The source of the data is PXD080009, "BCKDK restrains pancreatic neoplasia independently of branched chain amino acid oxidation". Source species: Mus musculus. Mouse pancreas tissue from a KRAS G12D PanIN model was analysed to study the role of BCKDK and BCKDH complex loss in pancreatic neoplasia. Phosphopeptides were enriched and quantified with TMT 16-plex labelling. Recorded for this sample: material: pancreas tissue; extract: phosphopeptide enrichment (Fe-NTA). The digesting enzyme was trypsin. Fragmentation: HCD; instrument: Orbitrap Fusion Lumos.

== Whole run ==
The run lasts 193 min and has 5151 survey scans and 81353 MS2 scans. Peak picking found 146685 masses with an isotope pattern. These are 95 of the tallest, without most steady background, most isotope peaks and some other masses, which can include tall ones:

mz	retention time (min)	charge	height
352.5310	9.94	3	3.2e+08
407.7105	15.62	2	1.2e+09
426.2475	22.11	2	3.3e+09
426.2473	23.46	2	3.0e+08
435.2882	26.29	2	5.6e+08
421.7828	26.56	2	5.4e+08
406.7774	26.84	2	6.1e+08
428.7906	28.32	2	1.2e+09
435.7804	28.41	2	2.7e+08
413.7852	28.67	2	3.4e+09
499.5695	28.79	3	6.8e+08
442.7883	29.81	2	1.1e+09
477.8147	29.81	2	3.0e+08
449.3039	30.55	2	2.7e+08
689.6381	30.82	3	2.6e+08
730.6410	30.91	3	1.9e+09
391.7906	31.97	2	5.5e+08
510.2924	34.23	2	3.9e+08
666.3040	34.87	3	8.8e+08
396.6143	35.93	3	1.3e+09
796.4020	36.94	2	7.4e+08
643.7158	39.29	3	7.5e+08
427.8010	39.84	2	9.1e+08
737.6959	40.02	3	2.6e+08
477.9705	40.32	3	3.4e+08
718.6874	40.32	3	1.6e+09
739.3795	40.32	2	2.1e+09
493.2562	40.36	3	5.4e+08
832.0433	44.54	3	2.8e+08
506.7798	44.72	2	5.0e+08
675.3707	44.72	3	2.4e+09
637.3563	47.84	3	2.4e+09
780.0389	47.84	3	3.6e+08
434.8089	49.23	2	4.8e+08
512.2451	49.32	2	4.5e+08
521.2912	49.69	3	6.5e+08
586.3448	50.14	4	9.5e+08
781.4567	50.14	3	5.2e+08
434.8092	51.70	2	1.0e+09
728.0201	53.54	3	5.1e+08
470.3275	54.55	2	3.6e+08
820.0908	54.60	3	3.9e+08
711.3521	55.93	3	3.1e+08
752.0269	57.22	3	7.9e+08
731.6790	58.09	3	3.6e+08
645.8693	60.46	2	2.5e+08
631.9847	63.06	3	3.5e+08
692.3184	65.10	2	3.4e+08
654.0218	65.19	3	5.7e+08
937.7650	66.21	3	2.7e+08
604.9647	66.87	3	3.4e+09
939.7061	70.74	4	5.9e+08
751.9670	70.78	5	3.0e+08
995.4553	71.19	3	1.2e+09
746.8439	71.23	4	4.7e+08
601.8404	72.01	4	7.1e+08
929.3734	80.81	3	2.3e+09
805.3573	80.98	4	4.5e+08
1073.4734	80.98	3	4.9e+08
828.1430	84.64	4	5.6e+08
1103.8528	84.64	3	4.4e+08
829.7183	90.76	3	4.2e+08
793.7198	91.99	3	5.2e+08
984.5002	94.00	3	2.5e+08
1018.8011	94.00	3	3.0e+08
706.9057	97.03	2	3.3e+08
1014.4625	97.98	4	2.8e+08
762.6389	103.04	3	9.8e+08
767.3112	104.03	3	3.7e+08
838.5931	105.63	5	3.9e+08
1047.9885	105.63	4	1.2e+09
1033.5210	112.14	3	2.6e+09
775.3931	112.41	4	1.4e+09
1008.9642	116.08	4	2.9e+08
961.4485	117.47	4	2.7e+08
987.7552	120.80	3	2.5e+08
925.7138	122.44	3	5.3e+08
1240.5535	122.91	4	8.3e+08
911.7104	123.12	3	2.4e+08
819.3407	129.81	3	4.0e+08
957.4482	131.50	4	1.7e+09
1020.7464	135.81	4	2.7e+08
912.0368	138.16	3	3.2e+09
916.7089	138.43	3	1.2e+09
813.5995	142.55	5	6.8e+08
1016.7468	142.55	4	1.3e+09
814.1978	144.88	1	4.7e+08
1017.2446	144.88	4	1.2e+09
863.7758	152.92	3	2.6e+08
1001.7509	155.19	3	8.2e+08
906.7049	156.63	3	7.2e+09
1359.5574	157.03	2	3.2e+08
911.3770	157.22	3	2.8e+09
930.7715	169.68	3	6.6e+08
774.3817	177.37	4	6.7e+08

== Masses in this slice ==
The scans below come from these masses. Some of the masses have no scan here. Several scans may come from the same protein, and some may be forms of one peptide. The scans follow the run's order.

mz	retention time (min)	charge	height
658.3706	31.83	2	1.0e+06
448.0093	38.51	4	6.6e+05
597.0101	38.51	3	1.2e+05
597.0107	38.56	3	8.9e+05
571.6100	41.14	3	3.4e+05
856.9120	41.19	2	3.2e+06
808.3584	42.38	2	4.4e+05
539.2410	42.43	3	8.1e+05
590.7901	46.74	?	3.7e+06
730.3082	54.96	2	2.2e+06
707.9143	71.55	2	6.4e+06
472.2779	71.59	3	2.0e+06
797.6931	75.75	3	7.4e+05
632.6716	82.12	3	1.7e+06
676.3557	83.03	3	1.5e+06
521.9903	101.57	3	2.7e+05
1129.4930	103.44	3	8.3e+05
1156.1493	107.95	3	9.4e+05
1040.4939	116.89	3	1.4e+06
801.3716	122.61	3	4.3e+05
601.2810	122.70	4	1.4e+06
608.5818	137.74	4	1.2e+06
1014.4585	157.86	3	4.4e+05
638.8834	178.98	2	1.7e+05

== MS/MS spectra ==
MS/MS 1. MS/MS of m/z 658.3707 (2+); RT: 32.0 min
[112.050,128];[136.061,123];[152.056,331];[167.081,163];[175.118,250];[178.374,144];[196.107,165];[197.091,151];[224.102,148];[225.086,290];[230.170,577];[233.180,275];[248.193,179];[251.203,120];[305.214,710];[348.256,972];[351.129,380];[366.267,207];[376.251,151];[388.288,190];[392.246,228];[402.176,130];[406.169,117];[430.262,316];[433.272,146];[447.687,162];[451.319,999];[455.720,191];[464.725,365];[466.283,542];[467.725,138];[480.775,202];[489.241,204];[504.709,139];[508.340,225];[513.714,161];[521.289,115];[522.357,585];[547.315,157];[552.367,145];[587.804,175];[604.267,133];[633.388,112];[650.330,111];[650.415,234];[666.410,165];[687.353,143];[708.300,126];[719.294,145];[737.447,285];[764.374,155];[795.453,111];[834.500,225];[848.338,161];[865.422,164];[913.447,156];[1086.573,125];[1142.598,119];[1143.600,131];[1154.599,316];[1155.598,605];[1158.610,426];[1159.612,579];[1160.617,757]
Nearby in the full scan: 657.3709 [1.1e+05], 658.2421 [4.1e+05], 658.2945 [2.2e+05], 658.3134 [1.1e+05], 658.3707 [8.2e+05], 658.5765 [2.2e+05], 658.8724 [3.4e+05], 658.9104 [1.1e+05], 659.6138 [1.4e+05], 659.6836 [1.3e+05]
Fragment matches:
- y1, 451.319
- tag ion, 305.214
- y2, 522.357
- b1, 392.246
- y4, 666.410
- b6, 865.422
- b2, 521.289
- b3, 650.330
- y5, 795.453
Interpretation: (+304.21)-SEQ(+0.98)SGAK(+304.21) [60%]
From: Heat shock protein beta-1 (Hspb1, P14602), if the peptide is right

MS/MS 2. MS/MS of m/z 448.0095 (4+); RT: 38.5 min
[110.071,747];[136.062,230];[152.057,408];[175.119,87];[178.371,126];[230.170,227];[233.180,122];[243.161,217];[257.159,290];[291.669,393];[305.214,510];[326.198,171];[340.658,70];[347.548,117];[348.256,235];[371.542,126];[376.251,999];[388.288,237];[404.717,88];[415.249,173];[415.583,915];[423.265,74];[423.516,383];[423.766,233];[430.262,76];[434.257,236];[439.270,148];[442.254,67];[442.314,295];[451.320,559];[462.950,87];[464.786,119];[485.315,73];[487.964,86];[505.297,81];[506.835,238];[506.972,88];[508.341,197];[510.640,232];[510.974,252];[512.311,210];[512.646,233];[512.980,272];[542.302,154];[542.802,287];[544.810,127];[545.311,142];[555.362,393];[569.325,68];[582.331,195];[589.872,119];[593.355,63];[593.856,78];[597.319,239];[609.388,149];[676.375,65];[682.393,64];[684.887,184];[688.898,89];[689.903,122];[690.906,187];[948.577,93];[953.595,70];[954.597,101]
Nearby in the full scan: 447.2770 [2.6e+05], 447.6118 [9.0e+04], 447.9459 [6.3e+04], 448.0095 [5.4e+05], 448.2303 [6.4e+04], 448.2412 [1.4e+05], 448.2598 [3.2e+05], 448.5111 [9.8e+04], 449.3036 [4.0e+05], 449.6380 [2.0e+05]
Fragment matches:
- b1, 376.251
- imm. H, 110.071
- y1, 451.320
- tag ion, 305.214
- y4(2+), 555.362
- b3-98(2+), 291.669
- p-98(4+), 423.516
- y2(2+), 442.314
- b2(2+), 257.159
- y3(2+), 506.835
- a1, 348.256
- p-98(4+) M+1, 423.766
- b3-98, 582.331
- y5-98(2+), 589.872
- b5-98(2+), 404.717
- a2, 485.315
- b3(2+), 340.658
Interpretation: (+304.21)-AHS(+79.97)PEK(+304.21)K(+304.21) [99%]
From: PHD and RING finger domain-containing protein 1 (Phrf1, A6H619)

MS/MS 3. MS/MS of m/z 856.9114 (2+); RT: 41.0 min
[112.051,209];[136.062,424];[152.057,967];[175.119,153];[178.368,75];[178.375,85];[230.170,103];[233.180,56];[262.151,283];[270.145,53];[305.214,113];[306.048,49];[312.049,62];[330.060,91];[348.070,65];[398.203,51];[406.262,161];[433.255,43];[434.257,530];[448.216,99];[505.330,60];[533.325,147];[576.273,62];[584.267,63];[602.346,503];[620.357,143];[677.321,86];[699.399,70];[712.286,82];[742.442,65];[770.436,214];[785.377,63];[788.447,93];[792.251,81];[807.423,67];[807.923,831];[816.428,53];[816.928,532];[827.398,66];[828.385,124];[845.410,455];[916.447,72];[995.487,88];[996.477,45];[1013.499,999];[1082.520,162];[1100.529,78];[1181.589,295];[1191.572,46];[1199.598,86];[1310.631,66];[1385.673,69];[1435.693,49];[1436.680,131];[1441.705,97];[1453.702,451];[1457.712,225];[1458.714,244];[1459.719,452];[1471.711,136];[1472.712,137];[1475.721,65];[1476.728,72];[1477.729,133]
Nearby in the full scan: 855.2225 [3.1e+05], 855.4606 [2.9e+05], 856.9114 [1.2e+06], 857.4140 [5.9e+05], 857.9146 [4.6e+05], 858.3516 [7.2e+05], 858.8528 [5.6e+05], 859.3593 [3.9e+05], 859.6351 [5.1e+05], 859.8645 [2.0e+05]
Fragment matches:
- y10, 1013.499
- p-98(2+), 807.923
- b1, 434.257
- b3-98, 602.346
- y8, 845.410
- y12-98, 1181.589
- y2, 262.151
- b5-98, 770.436
- y11-98, 1082.520
- a1, 406.262
- y1, 175.119
- b2, 533.325
- y8-17, 828.385
- tag ion, 305.214
- y4, 448.216
- y10-18, 995.487
- y6, 677.321
- y9, 916.447
- b4-98, 699.399
- y8-18, 827.398
- internal-PATQGE, 584.267
- y5, 576.273
- a2, 505.330
- internal-PAT, 270.145
- internal-PATQ, 398.203
- y10-17, 996.477
Interpretation: (+304.21)-EVS(+79.97)PAPATQGESR [99%]
From: PHD and RING finger domain-containing protein 1 (Phrf1, A6H619)

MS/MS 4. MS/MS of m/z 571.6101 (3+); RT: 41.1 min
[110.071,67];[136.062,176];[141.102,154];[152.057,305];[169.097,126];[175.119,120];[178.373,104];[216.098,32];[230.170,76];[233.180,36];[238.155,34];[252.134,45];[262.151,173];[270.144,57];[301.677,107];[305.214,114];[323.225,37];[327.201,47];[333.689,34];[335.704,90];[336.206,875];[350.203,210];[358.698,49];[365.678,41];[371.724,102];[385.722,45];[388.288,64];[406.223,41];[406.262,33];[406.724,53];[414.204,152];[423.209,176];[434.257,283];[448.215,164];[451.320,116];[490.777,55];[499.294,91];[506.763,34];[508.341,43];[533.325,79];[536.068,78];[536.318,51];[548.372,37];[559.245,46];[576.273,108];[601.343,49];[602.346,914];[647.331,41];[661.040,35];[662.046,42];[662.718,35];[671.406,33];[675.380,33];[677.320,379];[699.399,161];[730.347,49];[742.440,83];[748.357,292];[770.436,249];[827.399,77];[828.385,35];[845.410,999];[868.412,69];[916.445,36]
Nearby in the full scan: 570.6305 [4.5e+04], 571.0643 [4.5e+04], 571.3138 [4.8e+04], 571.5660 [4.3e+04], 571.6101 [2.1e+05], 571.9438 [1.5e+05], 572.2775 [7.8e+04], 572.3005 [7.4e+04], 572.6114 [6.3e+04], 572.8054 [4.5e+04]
The same neutral mass as scan 3, in a different charge state and at about the same time. Recurring here: scan 3's b2, y1, y2, y4, y5, y6, y8 and y9.
Fragment matches:
- y8, 845.410
- b3-98, 602.346
- y6, 677.320
- y7, 748.357
- b1, 434.257
- b5-98, 770.436
- y8(2+), 423.209
- y2, 262.151
- y4, 448.215
- b4-98, 699.399
- internal-PA-28, 141.102
- y8-18(2+), 414.204
- internal-PA, 169.097
- y1, 175.119
- tag ion, 305.214
- y5, 576.273
- b2, 533.325
- y8-18, 827.399
- b5, 868.412
- internal-PAT, 270.144
- y7-18, 730.347
- y5-17, 559.245
- internal-PAT-18, 252.134
- y7-18(2+), 365.678
- y9, 916.445
- y8-17, 828.385
- a1, 406.262
- y4-17(2+), 216.098
Interpretation: (+304.21)-EVS(+79.97)PAPATQGESR [99%]
From: PHD and RING finger domain-containing protein 1 (Phrf1, A6H619)

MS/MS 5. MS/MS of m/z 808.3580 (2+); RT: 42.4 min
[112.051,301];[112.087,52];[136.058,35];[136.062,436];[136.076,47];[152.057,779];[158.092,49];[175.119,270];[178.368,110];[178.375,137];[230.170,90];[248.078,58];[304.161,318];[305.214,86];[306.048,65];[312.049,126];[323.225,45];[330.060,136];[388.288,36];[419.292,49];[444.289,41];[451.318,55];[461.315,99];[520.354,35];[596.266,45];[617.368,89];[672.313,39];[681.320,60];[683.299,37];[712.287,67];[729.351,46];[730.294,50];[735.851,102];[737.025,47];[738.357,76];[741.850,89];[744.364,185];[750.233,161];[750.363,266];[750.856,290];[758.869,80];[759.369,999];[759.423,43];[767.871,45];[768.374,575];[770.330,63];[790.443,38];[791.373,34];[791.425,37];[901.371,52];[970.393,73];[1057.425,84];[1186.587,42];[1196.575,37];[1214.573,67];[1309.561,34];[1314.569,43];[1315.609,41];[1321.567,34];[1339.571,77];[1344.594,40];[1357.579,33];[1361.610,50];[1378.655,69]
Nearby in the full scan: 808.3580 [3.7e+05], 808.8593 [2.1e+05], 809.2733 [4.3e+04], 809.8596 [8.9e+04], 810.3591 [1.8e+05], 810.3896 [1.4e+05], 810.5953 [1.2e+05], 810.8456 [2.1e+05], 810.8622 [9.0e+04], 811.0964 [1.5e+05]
Fragment matches:
- p-98(2+), 759.369
- y2, 304.161
- y1, 175.119
- b1, 461.315
- b3-98, 617.368
- tag ion, 305.214
- y9-98, 1057.425
- y8-98, 970.393
- b8-98, 1214.573
- y6, 770.330
- imm. R-17, 112.087
- y7, 901.371
- y1-17, 158.092
- imm. Y, 136.076
- y4, 596.266
- b9-98(2+), 672.313
- y5, 683.299
- a2, 520.354
Interpretation: (+304.21)-RSS(+79.97)MSSYEER [90%]; alternatively (+304.21)-RS(+79.97)SMSSYEER [5%]
The site of the modification is ambiguous.
From: Fasciculation and elongation protein zeta-2 (Fez2, Q6TYB5)

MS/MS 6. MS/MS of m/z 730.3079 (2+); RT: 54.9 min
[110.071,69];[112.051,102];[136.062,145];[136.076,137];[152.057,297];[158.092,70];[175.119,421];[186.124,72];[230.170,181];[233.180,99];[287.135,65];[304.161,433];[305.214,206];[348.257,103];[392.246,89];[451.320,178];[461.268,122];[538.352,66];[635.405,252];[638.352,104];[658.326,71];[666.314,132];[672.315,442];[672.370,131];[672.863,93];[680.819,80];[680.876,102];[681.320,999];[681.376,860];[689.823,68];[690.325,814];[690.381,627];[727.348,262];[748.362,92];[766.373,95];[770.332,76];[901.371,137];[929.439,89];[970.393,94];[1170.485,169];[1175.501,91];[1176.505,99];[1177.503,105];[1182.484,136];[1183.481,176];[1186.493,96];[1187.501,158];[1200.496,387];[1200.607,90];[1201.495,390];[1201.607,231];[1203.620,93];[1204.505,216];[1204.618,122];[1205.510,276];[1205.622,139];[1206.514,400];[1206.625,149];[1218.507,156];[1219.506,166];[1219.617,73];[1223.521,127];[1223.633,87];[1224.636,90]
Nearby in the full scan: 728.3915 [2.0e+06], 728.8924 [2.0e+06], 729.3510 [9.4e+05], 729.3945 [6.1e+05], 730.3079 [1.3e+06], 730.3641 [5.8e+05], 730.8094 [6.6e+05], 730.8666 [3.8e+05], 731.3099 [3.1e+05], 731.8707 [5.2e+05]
Compared with scan 5, this peptide measures about 156.10 Da lighter. The peaks in common include scan 5's y1, y2, y6 and y7.
Fragment matches:
- p-98(2+), 681.320
- y2, 304.161
- y1, 175.119
- tag ion, 305.214
- y7, 901.371
- imm. Y, 136.076
- b2-98, 461.268
- b5-98, 766.373
- y8-98, 970.393
- b1, 392.246
- b6-98, 929.439
- y6, 770.332
- y1-17, 158.092
- y2-17, 287.135
Interpretation: (+304.21)-SS(+79.97)MSSYEER [98%]
From: Fasciculation and elongation protein zeta-2 (Fez2, Q6TYB5)

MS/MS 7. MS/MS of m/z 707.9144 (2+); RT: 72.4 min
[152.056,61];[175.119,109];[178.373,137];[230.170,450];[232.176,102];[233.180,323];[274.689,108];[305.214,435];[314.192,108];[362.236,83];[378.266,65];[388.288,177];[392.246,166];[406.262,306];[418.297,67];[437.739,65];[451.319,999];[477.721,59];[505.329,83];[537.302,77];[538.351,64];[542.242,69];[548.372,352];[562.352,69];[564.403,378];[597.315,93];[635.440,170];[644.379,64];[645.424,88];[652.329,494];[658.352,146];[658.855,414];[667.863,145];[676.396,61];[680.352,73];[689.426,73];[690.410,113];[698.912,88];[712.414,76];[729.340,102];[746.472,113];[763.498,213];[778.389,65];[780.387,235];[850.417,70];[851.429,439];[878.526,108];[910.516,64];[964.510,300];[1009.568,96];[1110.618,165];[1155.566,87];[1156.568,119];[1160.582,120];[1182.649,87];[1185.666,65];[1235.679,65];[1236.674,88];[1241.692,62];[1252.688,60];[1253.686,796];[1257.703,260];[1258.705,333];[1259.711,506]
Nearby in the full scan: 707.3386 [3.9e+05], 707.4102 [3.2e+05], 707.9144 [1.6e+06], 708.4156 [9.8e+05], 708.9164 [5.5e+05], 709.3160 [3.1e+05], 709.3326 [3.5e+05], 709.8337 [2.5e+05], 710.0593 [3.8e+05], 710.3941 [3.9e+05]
Fragment matches:
- y1, 451.319
- b3, 652.329
- b5, 851.429
- tag ion, 305.214
- y2, 564.403
- b1, 406.262
- b6, 964.510
- b4, 780.387
- y4, 763.498
- y3, 635.440
- y4-17, 746.472
- y5, 878.526
- y6, 1009.568
- p-18(2+), 698.912
- b2, 537.302
- a1, 378.266
Interpretation: (+304.21)-TMDQALK(+304.21) [99%]
From: Isoform 2 of Tropomyosin beta chain (Tpm2, P58774-2) (or a close relative)

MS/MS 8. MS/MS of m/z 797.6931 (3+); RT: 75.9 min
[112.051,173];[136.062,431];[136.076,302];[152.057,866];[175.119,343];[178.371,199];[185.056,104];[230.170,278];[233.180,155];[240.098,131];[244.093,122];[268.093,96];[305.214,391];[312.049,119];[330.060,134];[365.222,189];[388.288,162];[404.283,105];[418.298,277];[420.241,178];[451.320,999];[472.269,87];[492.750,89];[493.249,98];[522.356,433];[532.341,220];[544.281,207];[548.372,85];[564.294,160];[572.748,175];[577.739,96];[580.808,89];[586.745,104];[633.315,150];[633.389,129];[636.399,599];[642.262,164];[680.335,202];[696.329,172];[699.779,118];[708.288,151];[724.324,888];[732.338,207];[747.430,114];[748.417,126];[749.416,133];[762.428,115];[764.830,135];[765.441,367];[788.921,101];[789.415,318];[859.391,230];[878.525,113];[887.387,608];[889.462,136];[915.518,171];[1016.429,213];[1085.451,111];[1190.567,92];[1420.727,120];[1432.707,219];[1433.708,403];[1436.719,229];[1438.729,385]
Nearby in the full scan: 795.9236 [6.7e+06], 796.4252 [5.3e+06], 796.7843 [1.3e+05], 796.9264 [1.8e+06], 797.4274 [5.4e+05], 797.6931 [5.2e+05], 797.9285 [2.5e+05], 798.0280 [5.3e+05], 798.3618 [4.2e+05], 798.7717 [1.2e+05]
Fragment matches:
- y1, 451.320
- b4, 724.324
- b5, 887.387
- y3, 636.399
- y2, 522.356
- tag ion, 305.214
- y4, 765.441
- imm. Y, 136.076
- a5, 859.391
- b6, 1016.429
- b1, 420.241
- a4, 696.329
- b3, 564.294
- y4-17, 748.417
- y4-18, 747.430
- y5, 878.525
- b7-98, 1085.451
Interpretation: (+304.21)-DSGC(+57.02)YES(+79.97)SENLENAK(+304.21) [65%]; alternatively (+304.21)-DSGC(+57.02)YESS(+79.97)ENLENAK(+304.21) [35%]
The site of the modification is ambiguous.
From: SAM and SH3 domain-containing protein 1 (Sash1, P59808)

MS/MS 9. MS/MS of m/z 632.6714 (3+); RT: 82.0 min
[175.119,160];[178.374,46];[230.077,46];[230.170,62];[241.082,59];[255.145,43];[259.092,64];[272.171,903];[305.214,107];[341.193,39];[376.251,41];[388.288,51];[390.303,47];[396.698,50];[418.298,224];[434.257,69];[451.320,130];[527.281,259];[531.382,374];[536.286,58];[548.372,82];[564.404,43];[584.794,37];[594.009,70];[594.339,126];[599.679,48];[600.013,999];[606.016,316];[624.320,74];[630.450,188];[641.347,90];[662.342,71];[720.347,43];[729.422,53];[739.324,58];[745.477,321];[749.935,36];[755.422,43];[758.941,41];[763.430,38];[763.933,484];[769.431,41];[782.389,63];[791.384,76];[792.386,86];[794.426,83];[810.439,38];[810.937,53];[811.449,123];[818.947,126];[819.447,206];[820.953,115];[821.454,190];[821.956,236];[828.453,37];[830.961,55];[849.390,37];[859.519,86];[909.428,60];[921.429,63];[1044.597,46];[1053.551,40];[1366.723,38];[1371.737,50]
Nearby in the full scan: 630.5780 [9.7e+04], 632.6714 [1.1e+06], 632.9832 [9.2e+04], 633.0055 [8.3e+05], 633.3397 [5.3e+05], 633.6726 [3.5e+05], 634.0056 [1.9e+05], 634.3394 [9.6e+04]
Fragment matches:
- p-98(3+), 600.013
- y2, 272.171
- b12-98(2+), 763.933
- b2, 531.382
- b4, 745.477
- y10-98(2+), 527.281
- b1, 418.298
- b3, 630.450
- y1, 175.119
- y8-98, 811.449
- tag ion, 305.214
- y6-98, 641.347
- b5, 859.519
- y8, 909.428
- y6, 739.324
- b11(2+), 729.422
- a1, 390.303
- b7, 1044.597
- internal-DN, 230.077
- y2-17, 255.145
- y10-98, 1053.551
- y3-98, 341.193
- y11-98(2+), 584.794
Interpretation: (+304.21)-LLVDNQGLSGRS(+79.97)PR [99%]
From: SAM and SH3 domain-containing protein 1 (Sash1, P59808)

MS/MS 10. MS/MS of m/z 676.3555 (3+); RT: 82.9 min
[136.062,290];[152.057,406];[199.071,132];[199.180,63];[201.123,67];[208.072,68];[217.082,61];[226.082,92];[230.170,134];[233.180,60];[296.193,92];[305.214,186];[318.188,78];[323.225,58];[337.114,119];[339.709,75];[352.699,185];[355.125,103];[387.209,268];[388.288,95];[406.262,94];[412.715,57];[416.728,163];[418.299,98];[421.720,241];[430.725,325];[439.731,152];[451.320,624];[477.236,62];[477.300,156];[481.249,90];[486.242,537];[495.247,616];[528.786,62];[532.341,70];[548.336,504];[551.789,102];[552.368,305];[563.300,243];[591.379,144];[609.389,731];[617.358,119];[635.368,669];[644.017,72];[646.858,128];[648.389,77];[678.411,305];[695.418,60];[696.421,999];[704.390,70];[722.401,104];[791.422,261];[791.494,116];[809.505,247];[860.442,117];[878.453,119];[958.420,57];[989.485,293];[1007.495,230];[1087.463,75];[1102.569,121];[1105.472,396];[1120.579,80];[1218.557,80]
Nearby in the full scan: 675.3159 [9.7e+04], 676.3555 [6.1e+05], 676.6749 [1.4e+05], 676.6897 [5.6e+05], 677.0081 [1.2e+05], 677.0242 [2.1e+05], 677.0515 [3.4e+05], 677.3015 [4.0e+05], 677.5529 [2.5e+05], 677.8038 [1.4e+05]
Fragment matches:
- y4, 696.421
- y3, 609.389
- b4, 635.368
- y1, 451.320
- b3, 548.336
- b8, 1105.472
- y2, 552.368
- y4-18, 678.411
- b6-98, 791.422
- y5, 809.505
- b8-98, 1007.495
- tag ion, 305.214
- b2, 477.300
- y3-18, 591.379
- internal-SE-18, 199.071
- b7-98, 878.453
- b4-18, 617.358
- y5-18, 791.494
- b5, 722.401
- b1, 406.262
- y3-18(2+), 296.193
- b9-98, 1120.579
- b9, 1218.557
- y4-18(2+), 339.709
- b8-18, 1087.463
- b5-18, 704.390
- internal-LS, 201.123
- internal-SE, 217.082
- b7-18, 958.420
Interpretation: (+304.21)-TAASSS(+79.97)SELLSGTK(+304.21) [75%]; alternatively (+304.21)-TAASS(+79.97)SSELLSGTK(+304.21) [15%]; alternatively (+304.21)-TAASSSS(+79.97)ELLSGTK(+304.21) [5%]
The site of the modification is ambiguous.
From: Erbin (Erbin, Q80TH2)

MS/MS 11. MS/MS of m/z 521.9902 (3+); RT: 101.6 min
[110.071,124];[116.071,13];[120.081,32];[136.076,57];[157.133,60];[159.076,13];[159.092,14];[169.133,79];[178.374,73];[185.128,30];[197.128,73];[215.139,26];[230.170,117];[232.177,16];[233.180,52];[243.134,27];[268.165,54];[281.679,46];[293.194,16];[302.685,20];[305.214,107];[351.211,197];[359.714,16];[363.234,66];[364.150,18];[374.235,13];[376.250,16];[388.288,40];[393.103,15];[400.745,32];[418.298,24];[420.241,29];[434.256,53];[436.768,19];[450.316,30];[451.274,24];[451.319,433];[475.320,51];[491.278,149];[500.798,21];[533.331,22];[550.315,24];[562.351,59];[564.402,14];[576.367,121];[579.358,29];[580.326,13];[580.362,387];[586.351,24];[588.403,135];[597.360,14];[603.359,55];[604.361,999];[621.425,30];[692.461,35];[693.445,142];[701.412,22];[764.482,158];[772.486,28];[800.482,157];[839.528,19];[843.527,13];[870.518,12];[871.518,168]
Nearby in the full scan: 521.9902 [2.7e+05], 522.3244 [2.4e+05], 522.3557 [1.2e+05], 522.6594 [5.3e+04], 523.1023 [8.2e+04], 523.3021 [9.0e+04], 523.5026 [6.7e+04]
Fragment matches:
- b3, 604.361
- y1, 451.319
- y2, 580.362
- b6, 871.518
- y4, 764.482
- b5, 800.482
- b2, 491.278
- y3, 693.445
- a3, 576.367
- tag ion, 305.214
- internal-PV-28, 169.133
- internal-PV, 197.128
- internal-AL-28, 157.133
- y2-18, 562.351
- internal-GLP, 268.165
- b1, 434.256
- y2-18(2+), 281.679
- internal-AL, 185.128
- a5, 772.486
- internal-LE, 243.134
- internal-LE-28, 215.139
- b3-18, 586.351
- b4, 701.412
- y4-17(2+), 374.235
- a6, 843.527
Interpretation: (+304.21)-EGLPVALEK(+304.21) [99%]
From: RNA transcription, translation and transport factor protein (RTRAF, Q9CQE8)

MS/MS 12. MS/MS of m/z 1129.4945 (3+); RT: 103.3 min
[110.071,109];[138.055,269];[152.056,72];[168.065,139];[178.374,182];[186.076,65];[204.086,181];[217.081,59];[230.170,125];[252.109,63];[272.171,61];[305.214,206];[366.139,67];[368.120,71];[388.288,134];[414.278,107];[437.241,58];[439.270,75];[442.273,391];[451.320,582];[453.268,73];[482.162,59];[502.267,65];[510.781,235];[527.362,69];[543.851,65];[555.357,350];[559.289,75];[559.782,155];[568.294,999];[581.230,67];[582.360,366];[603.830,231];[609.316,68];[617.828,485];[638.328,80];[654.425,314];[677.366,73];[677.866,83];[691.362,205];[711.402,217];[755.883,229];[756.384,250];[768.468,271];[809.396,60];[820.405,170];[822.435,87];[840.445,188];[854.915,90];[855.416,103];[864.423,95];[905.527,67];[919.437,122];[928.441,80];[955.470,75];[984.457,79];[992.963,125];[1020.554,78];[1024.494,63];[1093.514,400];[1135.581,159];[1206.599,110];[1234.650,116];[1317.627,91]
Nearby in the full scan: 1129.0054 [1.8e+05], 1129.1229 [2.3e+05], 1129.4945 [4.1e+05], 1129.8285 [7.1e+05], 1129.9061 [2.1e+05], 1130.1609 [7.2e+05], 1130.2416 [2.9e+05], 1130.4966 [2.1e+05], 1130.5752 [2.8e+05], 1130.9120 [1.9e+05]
Fragment matches:
- b7(2+), 568.294
- y1, 451.320
- b8(2+), 617.828
- b1, 442.273
- y2, 582.360
- b2, 555.357
- b3, 654.425
- b4, 768.468
- b10(2+) M+1, 756.384
- b6(2+), 510.781
- b10(2+), 755.883
- y3, 711.402
- tag ion, 305.214
- b9(2+), 691.362
- y4, 840.445
- b11(2+), 820.405
- b7, 1135.581
- b7-17(2+), 559.782
- b14(2+), 992.963
- b13-18(2+), 919.437
- b8, 1234.650
- imm. H, 110.071
- a1, 414.278
- b12-17(2+), 855.416
- b12-18(2+), 854.915
- y4-18, 822.435
- b13(2+), 928.441
- b14-17(2+), 984.457
- b6, 1020.554
- b7-18(2+), 559.289
- y5, 955.470
- b5(2+), 453.268
- internal-HDD, 368.120
- a2, 527.362
- b8-17(2+), 609.316
- b5, 905.527
- b6-17(2+), 502.267
- internal-NH, 252.109
- y6-98, 1024.494
- internal-NHDD, 482.162
- internal-ES, 217.081
Interpretation: (+304.21)-HIVNHDDVFEESEELS(+79.97)S(+79.97)DEEMK(+304.21) [80%]; alternatively (+304.21)-HIVNHDDVFEES(+79.97)EELSS(+79.97)DEEMK(+304.21) [15%]
The site of the modification is ambiguous.
From: Erbin (Erbin, Q80TH2)

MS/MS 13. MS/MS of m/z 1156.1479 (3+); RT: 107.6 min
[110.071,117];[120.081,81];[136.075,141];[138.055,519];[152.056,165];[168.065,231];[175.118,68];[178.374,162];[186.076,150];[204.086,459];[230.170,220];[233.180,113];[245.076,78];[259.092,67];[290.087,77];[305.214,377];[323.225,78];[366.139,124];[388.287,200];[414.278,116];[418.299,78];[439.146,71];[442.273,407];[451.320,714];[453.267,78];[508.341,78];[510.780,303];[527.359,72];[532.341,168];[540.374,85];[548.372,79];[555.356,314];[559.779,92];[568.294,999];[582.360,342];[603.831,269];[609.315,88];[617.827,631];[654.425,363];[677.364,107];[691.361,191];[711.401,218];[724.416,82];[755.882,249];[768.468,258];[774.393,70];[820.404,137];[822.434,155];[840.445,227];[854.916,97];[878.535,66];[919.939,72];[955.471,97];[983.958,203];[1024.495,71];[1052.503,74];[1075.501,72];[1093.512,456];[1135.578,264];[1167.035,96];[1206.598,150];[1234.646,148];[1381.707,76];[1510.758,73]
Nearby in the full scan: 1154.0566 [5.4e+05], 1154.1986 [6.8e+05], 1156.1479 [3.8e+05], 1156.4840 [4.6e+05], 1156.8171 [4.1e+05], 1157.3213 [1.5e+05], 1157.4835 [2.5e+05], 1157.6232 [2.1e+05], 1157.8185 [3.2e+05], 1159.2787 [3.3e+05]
Fragment matches:
- b7(2+), 568.294
- y1, 451.320
- b8(2+), 617.827
- b1, 442.273
- tag ion, 305.214
- b3, 654.425
- y2, 582.360
- b2, 555.356
- b6(2+), 510.780
- b7, 1135.578
- b4, 768.468
- b10(2+), 755.882
- y4, 840.445
- y3, 711.401
- b14-98(2+), 983.958
- b9(2+), 691.361
- y4-18, 822.434
- b8, 1234.646
- b11(2+), 820.404
- imm. H, 110.071
- a1, 414.278
- y5, 955.471
- b12-98(2+), 854.916
- b7-17(2+), 559.779
- b8-17(2+), 609.315
- imm. F, 120.081
- b5(2+), 453.267
- internal-DE, 245.076
- b9, 1381.707
- b10, 1510.758
- a2, 527.359
- y6-98, 1024.495
- internal-EE, 259.092
Interpretation: (+304.21)-HIVNHDDVFEES(+79.97)EELS(+79.97)S(+79.97)DEEMK(+304.21) [98%]
From: Erbin (Erbin, Q80TH2)

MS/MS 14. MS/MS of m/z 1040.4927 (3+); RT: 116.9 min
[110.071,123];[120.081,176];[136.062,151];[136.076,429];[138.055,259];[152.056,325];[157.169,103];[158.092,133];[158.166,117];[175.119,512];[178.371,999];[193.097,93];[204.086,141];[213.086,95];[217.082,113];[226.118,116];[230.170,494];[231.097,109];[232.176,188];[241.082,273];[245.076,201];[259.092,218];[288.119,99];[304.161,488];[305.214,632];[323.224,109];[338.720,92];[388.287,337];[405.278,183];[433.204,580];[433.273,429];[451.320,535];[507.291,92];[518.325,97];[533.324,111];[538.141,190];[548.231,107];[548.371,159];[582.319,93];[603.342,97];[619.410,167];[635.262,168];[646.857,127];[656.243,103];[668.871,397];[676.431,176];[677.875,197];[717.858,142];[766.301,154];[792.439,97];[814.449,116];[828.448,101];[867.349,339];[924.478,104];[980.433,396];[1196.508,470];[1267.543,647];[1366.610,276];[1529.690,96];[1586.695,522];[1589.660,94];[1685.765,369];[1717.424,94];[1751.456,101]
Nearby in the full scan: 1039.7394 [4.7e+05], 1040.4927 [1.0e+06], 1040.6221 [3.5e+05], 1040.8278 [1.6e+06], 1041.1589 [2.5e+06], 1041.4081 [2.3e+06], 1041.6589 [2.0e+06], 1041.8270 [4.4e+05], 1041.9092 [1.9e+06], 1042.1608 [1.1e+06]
Fragment matches:
- y11, 1267.543
- tag ion, 305.214
- y3, 433.204
- y14, 1586.695
- y1, 175.119
- y2, 304.161
- y10, 1196.508
- b1, 433.273
- imm. Y, 136.076
- b7-98(2+), 668.871
- y8, 980.433
- y15, 1685.765
- y7, 867.349
- y12, 1366.610
- internal-EE-18, 241.082
- internal-EE, 259.092
- internal-ED, 245.076
- a1, 405.278
- y5, 635.262
- y6, 766.301
- b7(2+), 717.858
- y1-17, 158.092
- internal-SE, 217.082
- internal-EE-28, 231.097
- y4, 548.231
- b10-98(2+), 828.448
- internal-ASE, 288.119
- b4-98(2+), 518.325
- b3-98, 603.342
Interpretation: (+304.21)-QTS(+79.97)K(+304.21)GEDVGYVASEITMSDEER [65%]; alternatively (+304.21)-QT(+79.97)SK(+304.21)GEDVGYVASEITMSDEER [35%]
The site of the modification is ambiguous.
From: SAM and SH3 domain-containing protein 1 (Sash1, P59808)

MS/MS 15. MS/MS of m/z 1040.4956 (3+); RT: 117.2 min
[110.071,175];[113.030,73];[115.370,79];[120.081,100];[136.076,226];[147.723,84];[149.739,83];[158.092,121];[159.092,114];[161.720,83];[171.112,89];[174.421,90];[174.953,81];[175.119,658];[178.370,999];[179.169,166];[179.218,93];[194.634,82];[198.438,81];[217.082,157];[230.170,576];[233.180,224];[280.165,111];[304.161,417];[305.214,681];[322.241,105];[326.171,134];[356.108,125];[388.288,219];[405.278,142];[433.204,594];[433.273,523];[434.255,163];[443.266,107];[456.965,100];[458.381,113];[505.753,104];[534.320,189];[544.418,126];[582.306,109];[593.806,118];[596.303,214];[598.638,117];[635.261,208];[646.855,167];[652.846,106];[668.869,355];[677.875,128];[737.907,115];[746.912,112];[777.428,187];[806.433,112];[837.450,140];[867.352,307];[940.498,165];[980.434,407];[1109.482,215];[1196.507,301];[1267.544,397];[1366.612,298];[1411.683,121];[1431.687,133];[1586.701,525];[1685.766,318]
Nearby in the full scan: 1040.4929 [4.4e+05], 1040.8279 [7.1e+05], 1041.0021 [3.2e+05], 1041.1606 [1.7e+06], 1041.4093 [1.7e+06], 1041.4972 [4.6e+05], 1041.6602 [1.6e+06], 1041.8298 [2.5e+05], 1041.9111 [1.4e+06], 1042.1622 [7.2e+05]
Fragment matches:
- tag ion, 305.214
- y1, 175.119
- y3, 433.204
- y14, 1586.701
- b1, 433.273
- y2, 304.161
- y8, 980.434
- y11, 1267.544
- b7-98(2+), 668.869
- y15, 1685.766
- y7, 867.352
- y10, 1196.507
- y12, 1366.612
- imm. Y, 136.076
- y9, 1109.482
- y5, 635.261
- b2, 534.320
- internal-SE, 217.082
- a1, 405.278
- y1-17, 158.092
- b9-98(2+), 746.912
- internal-VA, 171.112
Interpretation: (+304.21)-QTS(+79.97)K(+304.21)GEDVGYVASEITMSDEER [98%]
From: SAM and SH3 domain-containing protein 1 (Sash1, P59808)

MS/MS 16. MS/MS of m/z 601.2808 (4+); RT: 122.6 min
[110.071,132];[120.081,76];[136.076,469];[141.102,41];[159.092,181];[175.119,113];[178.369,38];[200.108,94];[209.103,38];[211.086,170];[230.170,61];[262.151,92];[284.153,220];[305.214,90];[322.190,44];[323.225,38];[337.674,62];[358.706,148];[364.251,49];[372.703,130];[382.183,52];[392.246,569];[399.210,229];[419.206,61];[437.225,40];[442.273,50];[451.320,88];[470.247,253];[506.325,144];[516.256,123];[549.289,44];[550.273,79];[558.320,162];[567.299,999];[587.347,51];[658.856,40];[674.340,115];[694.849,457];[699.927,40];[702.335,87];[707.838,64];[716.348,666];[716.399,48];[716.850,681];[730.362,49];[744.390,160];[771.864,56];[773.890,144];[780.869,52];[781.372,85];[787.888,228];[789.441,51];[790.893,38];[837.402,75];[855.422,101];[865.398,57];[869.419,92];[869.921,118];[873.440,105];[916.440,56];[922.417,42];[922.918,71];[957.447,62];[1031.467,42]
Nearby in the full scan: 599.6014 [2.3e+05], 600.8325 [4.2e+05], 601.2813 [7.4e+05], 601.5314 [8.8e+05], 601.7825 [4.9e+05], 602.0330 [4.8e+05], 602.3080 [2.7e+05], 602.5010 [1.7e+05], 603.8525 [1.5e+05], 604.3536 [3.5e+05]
Fragment matches:
- y5, 567.299
- y11(2+) M+1, 716.850
- y11(2+), 716.348
- b1, 392.246
- imm. Y, 136.076
- b9-98(2+), 694.849
- y4, 470.247
- y3, 399.210
- b10-98(2+), 787.888
- y5(2+), 284.153
- imm. W, 159.092
- b3-98, 558.320
- imm. H, 110.071
- internal-PFRD, 516.256
- b11-98(2+) M+1, 869.921
- y1, 175.119
- b5-98, 873.440
- y3(2+), 200.108
- y2, 262.151
- b11-98(2+), 869.419
- tag ion, 305.214
- internal-PFRDW, 702.335
- y12(2+) M+1, 781.372
- y5-17, 550.273
- imm. F, 120.081
- y11-17(2+), 707.838
- internal-FRD, 419.206
- y13-17(2+), 865.398
- y12-18(2+), 771.864
- y7, 916.440
- y12(2+), 780.869
- y3-17, 382.183
- y6, 730.362
- a1, 364.251
- y5-18, 549.289
- y8, 1031.467
- internal-AH, 209.103
Interpretation: (+304.21)-SPS(+79.97)WEPFRDWYPAHSR [90%]; alternatively (+304.21)-S(+79.97)PSWEPFRDWYPAHSR [5%]
The site of the modification is ambiguous.
From: Heat shock protein beta-1 (Hspb1, P14602)

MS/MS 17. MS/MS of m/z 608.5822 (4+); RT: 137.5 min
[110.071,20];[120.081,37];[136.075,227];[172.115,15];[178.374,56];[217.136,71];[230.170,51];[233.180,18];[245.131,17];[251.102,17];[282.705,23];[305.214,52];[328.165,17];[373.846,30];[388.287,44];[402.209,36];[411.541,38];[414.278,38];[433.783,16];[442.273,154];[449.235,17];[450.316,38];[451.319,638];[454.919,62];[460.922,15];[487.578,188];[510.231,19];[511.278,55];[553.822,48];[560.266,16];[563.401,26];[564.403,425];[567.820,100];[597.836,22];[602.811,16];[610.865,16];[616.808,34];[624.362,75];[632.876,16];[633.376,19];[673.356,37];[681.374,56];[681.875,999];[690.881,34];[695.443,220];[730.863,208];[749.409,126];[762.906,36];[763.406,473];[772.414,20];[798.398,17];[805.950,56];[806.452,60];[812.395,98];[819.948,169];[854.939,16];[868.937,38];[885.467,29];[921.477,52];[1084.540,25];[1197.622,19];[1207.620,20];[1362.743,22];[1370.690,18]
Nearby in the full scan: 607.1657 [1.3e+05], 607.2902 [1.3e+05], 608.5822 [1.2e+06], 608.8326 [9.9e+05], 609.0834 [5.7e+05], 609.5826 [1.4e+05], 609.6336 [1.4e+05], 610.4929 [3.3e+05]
Fragment matches:
- b9-98(2+), 681.875
- y1, 451.319
- b10-98(2+), 763.406
- y2, 564.403
- imm. Y, 136.075
- y3, 695.443
- b9(2+), 730.863
- b9(3+), 487.578
- b11-98(2+), 819.948
- b1, 442.273
- b7-98(2+), 567.820
- b10(2+), 812.395
- b8-98(2+), 624.362
- internal-LM-28, 217.136
- b6-98(2+), 511.278
- tag ion, 305.214
- a1, 414.278
- b7(3+), 411.541
- b11(2+), 868.937
- b8(2+), 673.356
- b7(2+), 616.808
- b6(3+), 373.846
- b12-98(2+), 885.467
- y2(2+), 282.705
- b9-98, 1362.743
- imm. H, 110.071
- internal-LM, 245.131
- b8(3+), 449.235
- b6(2+), 560.266
Interpretation: (+304.21)-HPS(+79.97)REQLIDYLMLK(+304.21) [99%]
From: Erbin (Erbin, Q80TH2)

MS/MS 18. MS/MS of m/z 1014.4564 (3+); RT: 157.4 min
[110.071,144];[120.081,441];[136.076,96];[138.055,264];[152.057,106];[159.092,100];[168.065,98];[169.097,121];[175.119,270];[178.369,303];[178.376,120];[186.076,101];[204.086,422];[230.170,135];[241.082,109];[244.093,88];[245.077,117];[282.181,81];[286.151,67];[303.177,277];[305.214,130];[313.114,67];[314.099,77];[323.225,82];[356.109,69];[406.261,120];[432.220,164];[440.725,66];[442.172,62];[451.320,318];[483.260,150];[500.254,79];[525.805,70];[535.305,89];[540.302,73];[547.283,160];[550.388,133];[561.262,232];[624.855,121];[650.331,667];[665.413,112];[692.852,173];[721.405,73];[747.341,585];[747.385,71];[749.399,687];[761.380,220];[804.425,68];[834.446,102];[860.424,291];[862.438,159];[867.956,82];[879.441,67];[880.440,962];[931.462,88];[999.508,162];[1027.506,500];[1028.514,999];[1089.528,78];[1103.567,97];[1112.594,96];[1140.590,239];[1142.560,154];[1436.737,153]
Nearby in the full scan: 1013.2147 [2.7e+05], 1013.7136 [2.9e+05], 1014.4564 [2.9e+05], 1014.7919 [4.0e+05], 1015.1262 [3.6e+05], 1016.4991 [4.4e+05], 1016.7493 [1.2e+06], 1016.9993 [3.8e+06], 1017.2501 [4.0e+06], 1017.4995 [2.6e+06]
Fragment matches:
- y8, 1028.514
- b5, 880.440
- b4, 749.399
- b3, 650.331
- y5, 747.341
- b6, 1027.506
- imm. F, 120.081
- y6, 860.424
- y2, 303.177
- y1, 175.119
- b7, 1140.590
- y4, 561.262
- y3, 432.220
- a6, 999.508
- y9, 1142.560
- tag ion, 305.214
- internal-PA, 169.097
- b1, 406.261
- internal-ED, 245.077
- imm. W, 159.092
- a7, 1112.594
- b2, 535.305
- y7, 931.462
- internal-NE, 244.093
- internal-PAL, 282.181
- internal-ALWE, 500.254
- a4, 721.405
- y2-17, 286.151
Interpretation: (+304.21)-TEDVMFISDNES(+79.97)FNPALWEEQR [55%]; alternatively (+304.21)-TEDVMFIS(+79.97)DNESFNPALWEEQR [40%]
The site of the modification is ambiguous.
From: Erbin (Erbin, Q80TH2)

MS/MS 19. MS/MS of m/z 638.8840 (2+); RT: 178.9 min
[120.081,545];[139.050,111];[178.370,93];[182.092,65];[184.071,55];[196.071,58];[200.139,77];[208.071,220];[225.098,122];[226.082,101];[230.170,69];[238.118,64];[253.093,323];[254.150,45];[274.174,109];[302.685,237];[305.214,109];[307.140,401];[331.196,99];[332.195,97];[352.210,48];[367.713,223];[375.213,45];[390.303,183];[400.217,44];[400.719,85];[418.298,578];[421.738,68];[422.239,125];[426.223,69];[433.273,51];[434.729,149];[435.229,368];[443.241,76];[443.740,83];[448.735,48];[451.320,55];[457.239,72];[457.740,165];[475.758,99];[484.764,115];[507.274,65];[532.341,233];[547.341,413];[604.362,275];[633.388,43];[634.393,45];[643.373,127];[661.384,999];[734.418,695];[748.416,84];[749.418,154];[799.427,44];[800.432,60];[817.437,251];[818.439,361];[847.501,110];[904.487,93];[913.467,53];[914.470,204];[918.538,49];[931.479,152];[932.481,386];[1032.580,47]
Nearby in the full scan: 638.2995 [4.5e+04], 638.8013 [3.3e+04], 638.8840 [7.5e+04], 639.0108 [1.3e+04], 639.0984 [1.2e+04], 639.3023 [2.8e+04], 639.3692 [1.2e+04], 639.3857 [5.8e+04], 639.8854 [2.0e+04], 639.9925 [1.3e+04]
Fragment matches:
- b5, 734.418
- b3, 532.341
- b6, 847.501
- tag ion, 305.214
- b2, 433.273
- b7, 918.538
- b8, 1032.580
Interpretation: (+304.21)-AGVMALANLL [70%]
From: RNA transcription, translation and transport factor protein (RTRAF, Q9CQE8), if the peptide is right

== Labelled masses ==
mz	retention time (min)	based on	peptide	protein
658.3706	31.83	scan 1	(+304.21)-SEQ(+0.98)SGAK(+304.21) (uncertain)	Hspb1, if the peptide is right
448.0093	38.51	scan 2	(+304.21)-AHS(+79.97)PEK(+304.21)K(+304.21)	Phrf1
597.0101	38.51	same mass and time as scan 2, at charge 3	(+304.21)-AHS(+79.97)PEK(+304.21)K(+304.21)	Phrf1
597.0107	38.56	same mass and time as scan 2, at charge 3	(+304.21)-AHS(+79.97)PEK(+304.21)K(+304.21)	Phrf1
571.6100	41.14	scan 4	(+304.21)-EVS(+79.97)PAPATQGESR	Phrf1
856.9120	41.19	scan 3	(+304.21)-EVS(+79.97)PAPATQGESR	Phrf1
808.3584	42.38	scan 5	(+304.21)-RSS(+79.97)MSSYEER (site uncertain)	Fez2
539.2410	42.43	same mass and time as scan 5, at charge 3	(+304.21)-RSS(+79.97)MSSYEER (site uncertain)	Fez2
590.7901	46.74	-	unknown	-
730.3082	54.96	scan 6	(+304.21)-SS(+79.97)MSSYEER	Fez2
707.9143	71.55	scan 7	(+304.21)-TMDQALK(+304.21)	Tpm2 (or a close relative)
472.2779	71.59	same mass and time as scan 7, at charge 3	(+304.21)-TMDQALK(+304.21)	Tpm2 (or a close relative)
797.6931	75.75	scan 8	(+304.21)-DSGC(+57.02)YES(+79.97)SENLENAK(+304.21) (site uncertain)	Sash1
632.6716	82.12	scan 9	(+304.21)-LLVDNQGLSGRS(+79.97)PR	Sash1
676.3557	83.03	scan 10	(+304.21)-TAASSS(+79.97)SELLSGTK(+304.21) (site uncertain)	Erbin
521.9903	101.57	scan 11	(+304.21)-EGLPVALEK(+304.21)	RTRAF
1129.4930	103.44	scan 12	(+304.21)-HIVNHDDVFEESEELS(+79.97)S(+79.97)DEEMK(+304.21) (site uncertain)	Erbin
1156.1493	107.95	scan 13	(+304.21)-HIVNHDDVFEES(+79.97)EELS(+79.97)S(+79.97)DEEMK(+304.21)	Erbin
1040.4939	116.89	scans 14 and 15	(+304.21)-QTS(+79.97)K(+304.21)GEDVGYVASEITMSDEER	Sash1
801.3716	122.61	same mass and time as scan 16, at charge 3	(+304.21)-SPS(+79.97)WEPFRDWYPAHSR (site uncertain)	Hspb1
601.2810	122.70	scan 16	(+304.21)-SPS(+79.97)WEPFRDWYPAHSR (site uncertain)	Hspb1
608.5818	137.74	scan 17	(+304.21)-HPS(+79.97)REQLIDYLMLK(+304.21)	Erbin
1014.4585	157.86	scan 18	(+304.21)-TEDVMFISDNES(+79.97)FNPALWEEQR (site uncertain)	Erbin
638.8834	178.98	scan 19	(+304.21)-AGVMALANLL (uncertain)	RTRAF, if the peptide is right

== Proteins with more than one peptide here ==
- Scans 2, 3 and 4: 2 peptides of PHD and RING finger domain-containing protein 1 (Phrf1, A6H619). These scans cover residues 1188-1194 and 1199-1211 of its 1682 residues.
- Scans 5 and 6: 2 peptides of Fasciculation and elongation protein zeta-2 (Fez2, Q6TYB5). These scans cover residues 198-207 of its 348 residues.
- Scans 8, 9, 14 and 15: 3 peptides of SAM and SH3 domain-containing protein 1 (Sash1, P59808). These scans cover residues 161-182 and 703-731 of its 1230 residues.
- Scans 10, 12, 13, 17 and 18: 4 peptides of Erbin (Erbin, Q80TH2). These scans cover residues 433-454, 584-605, 925-938 and 1274-1287 of its 1402 residues.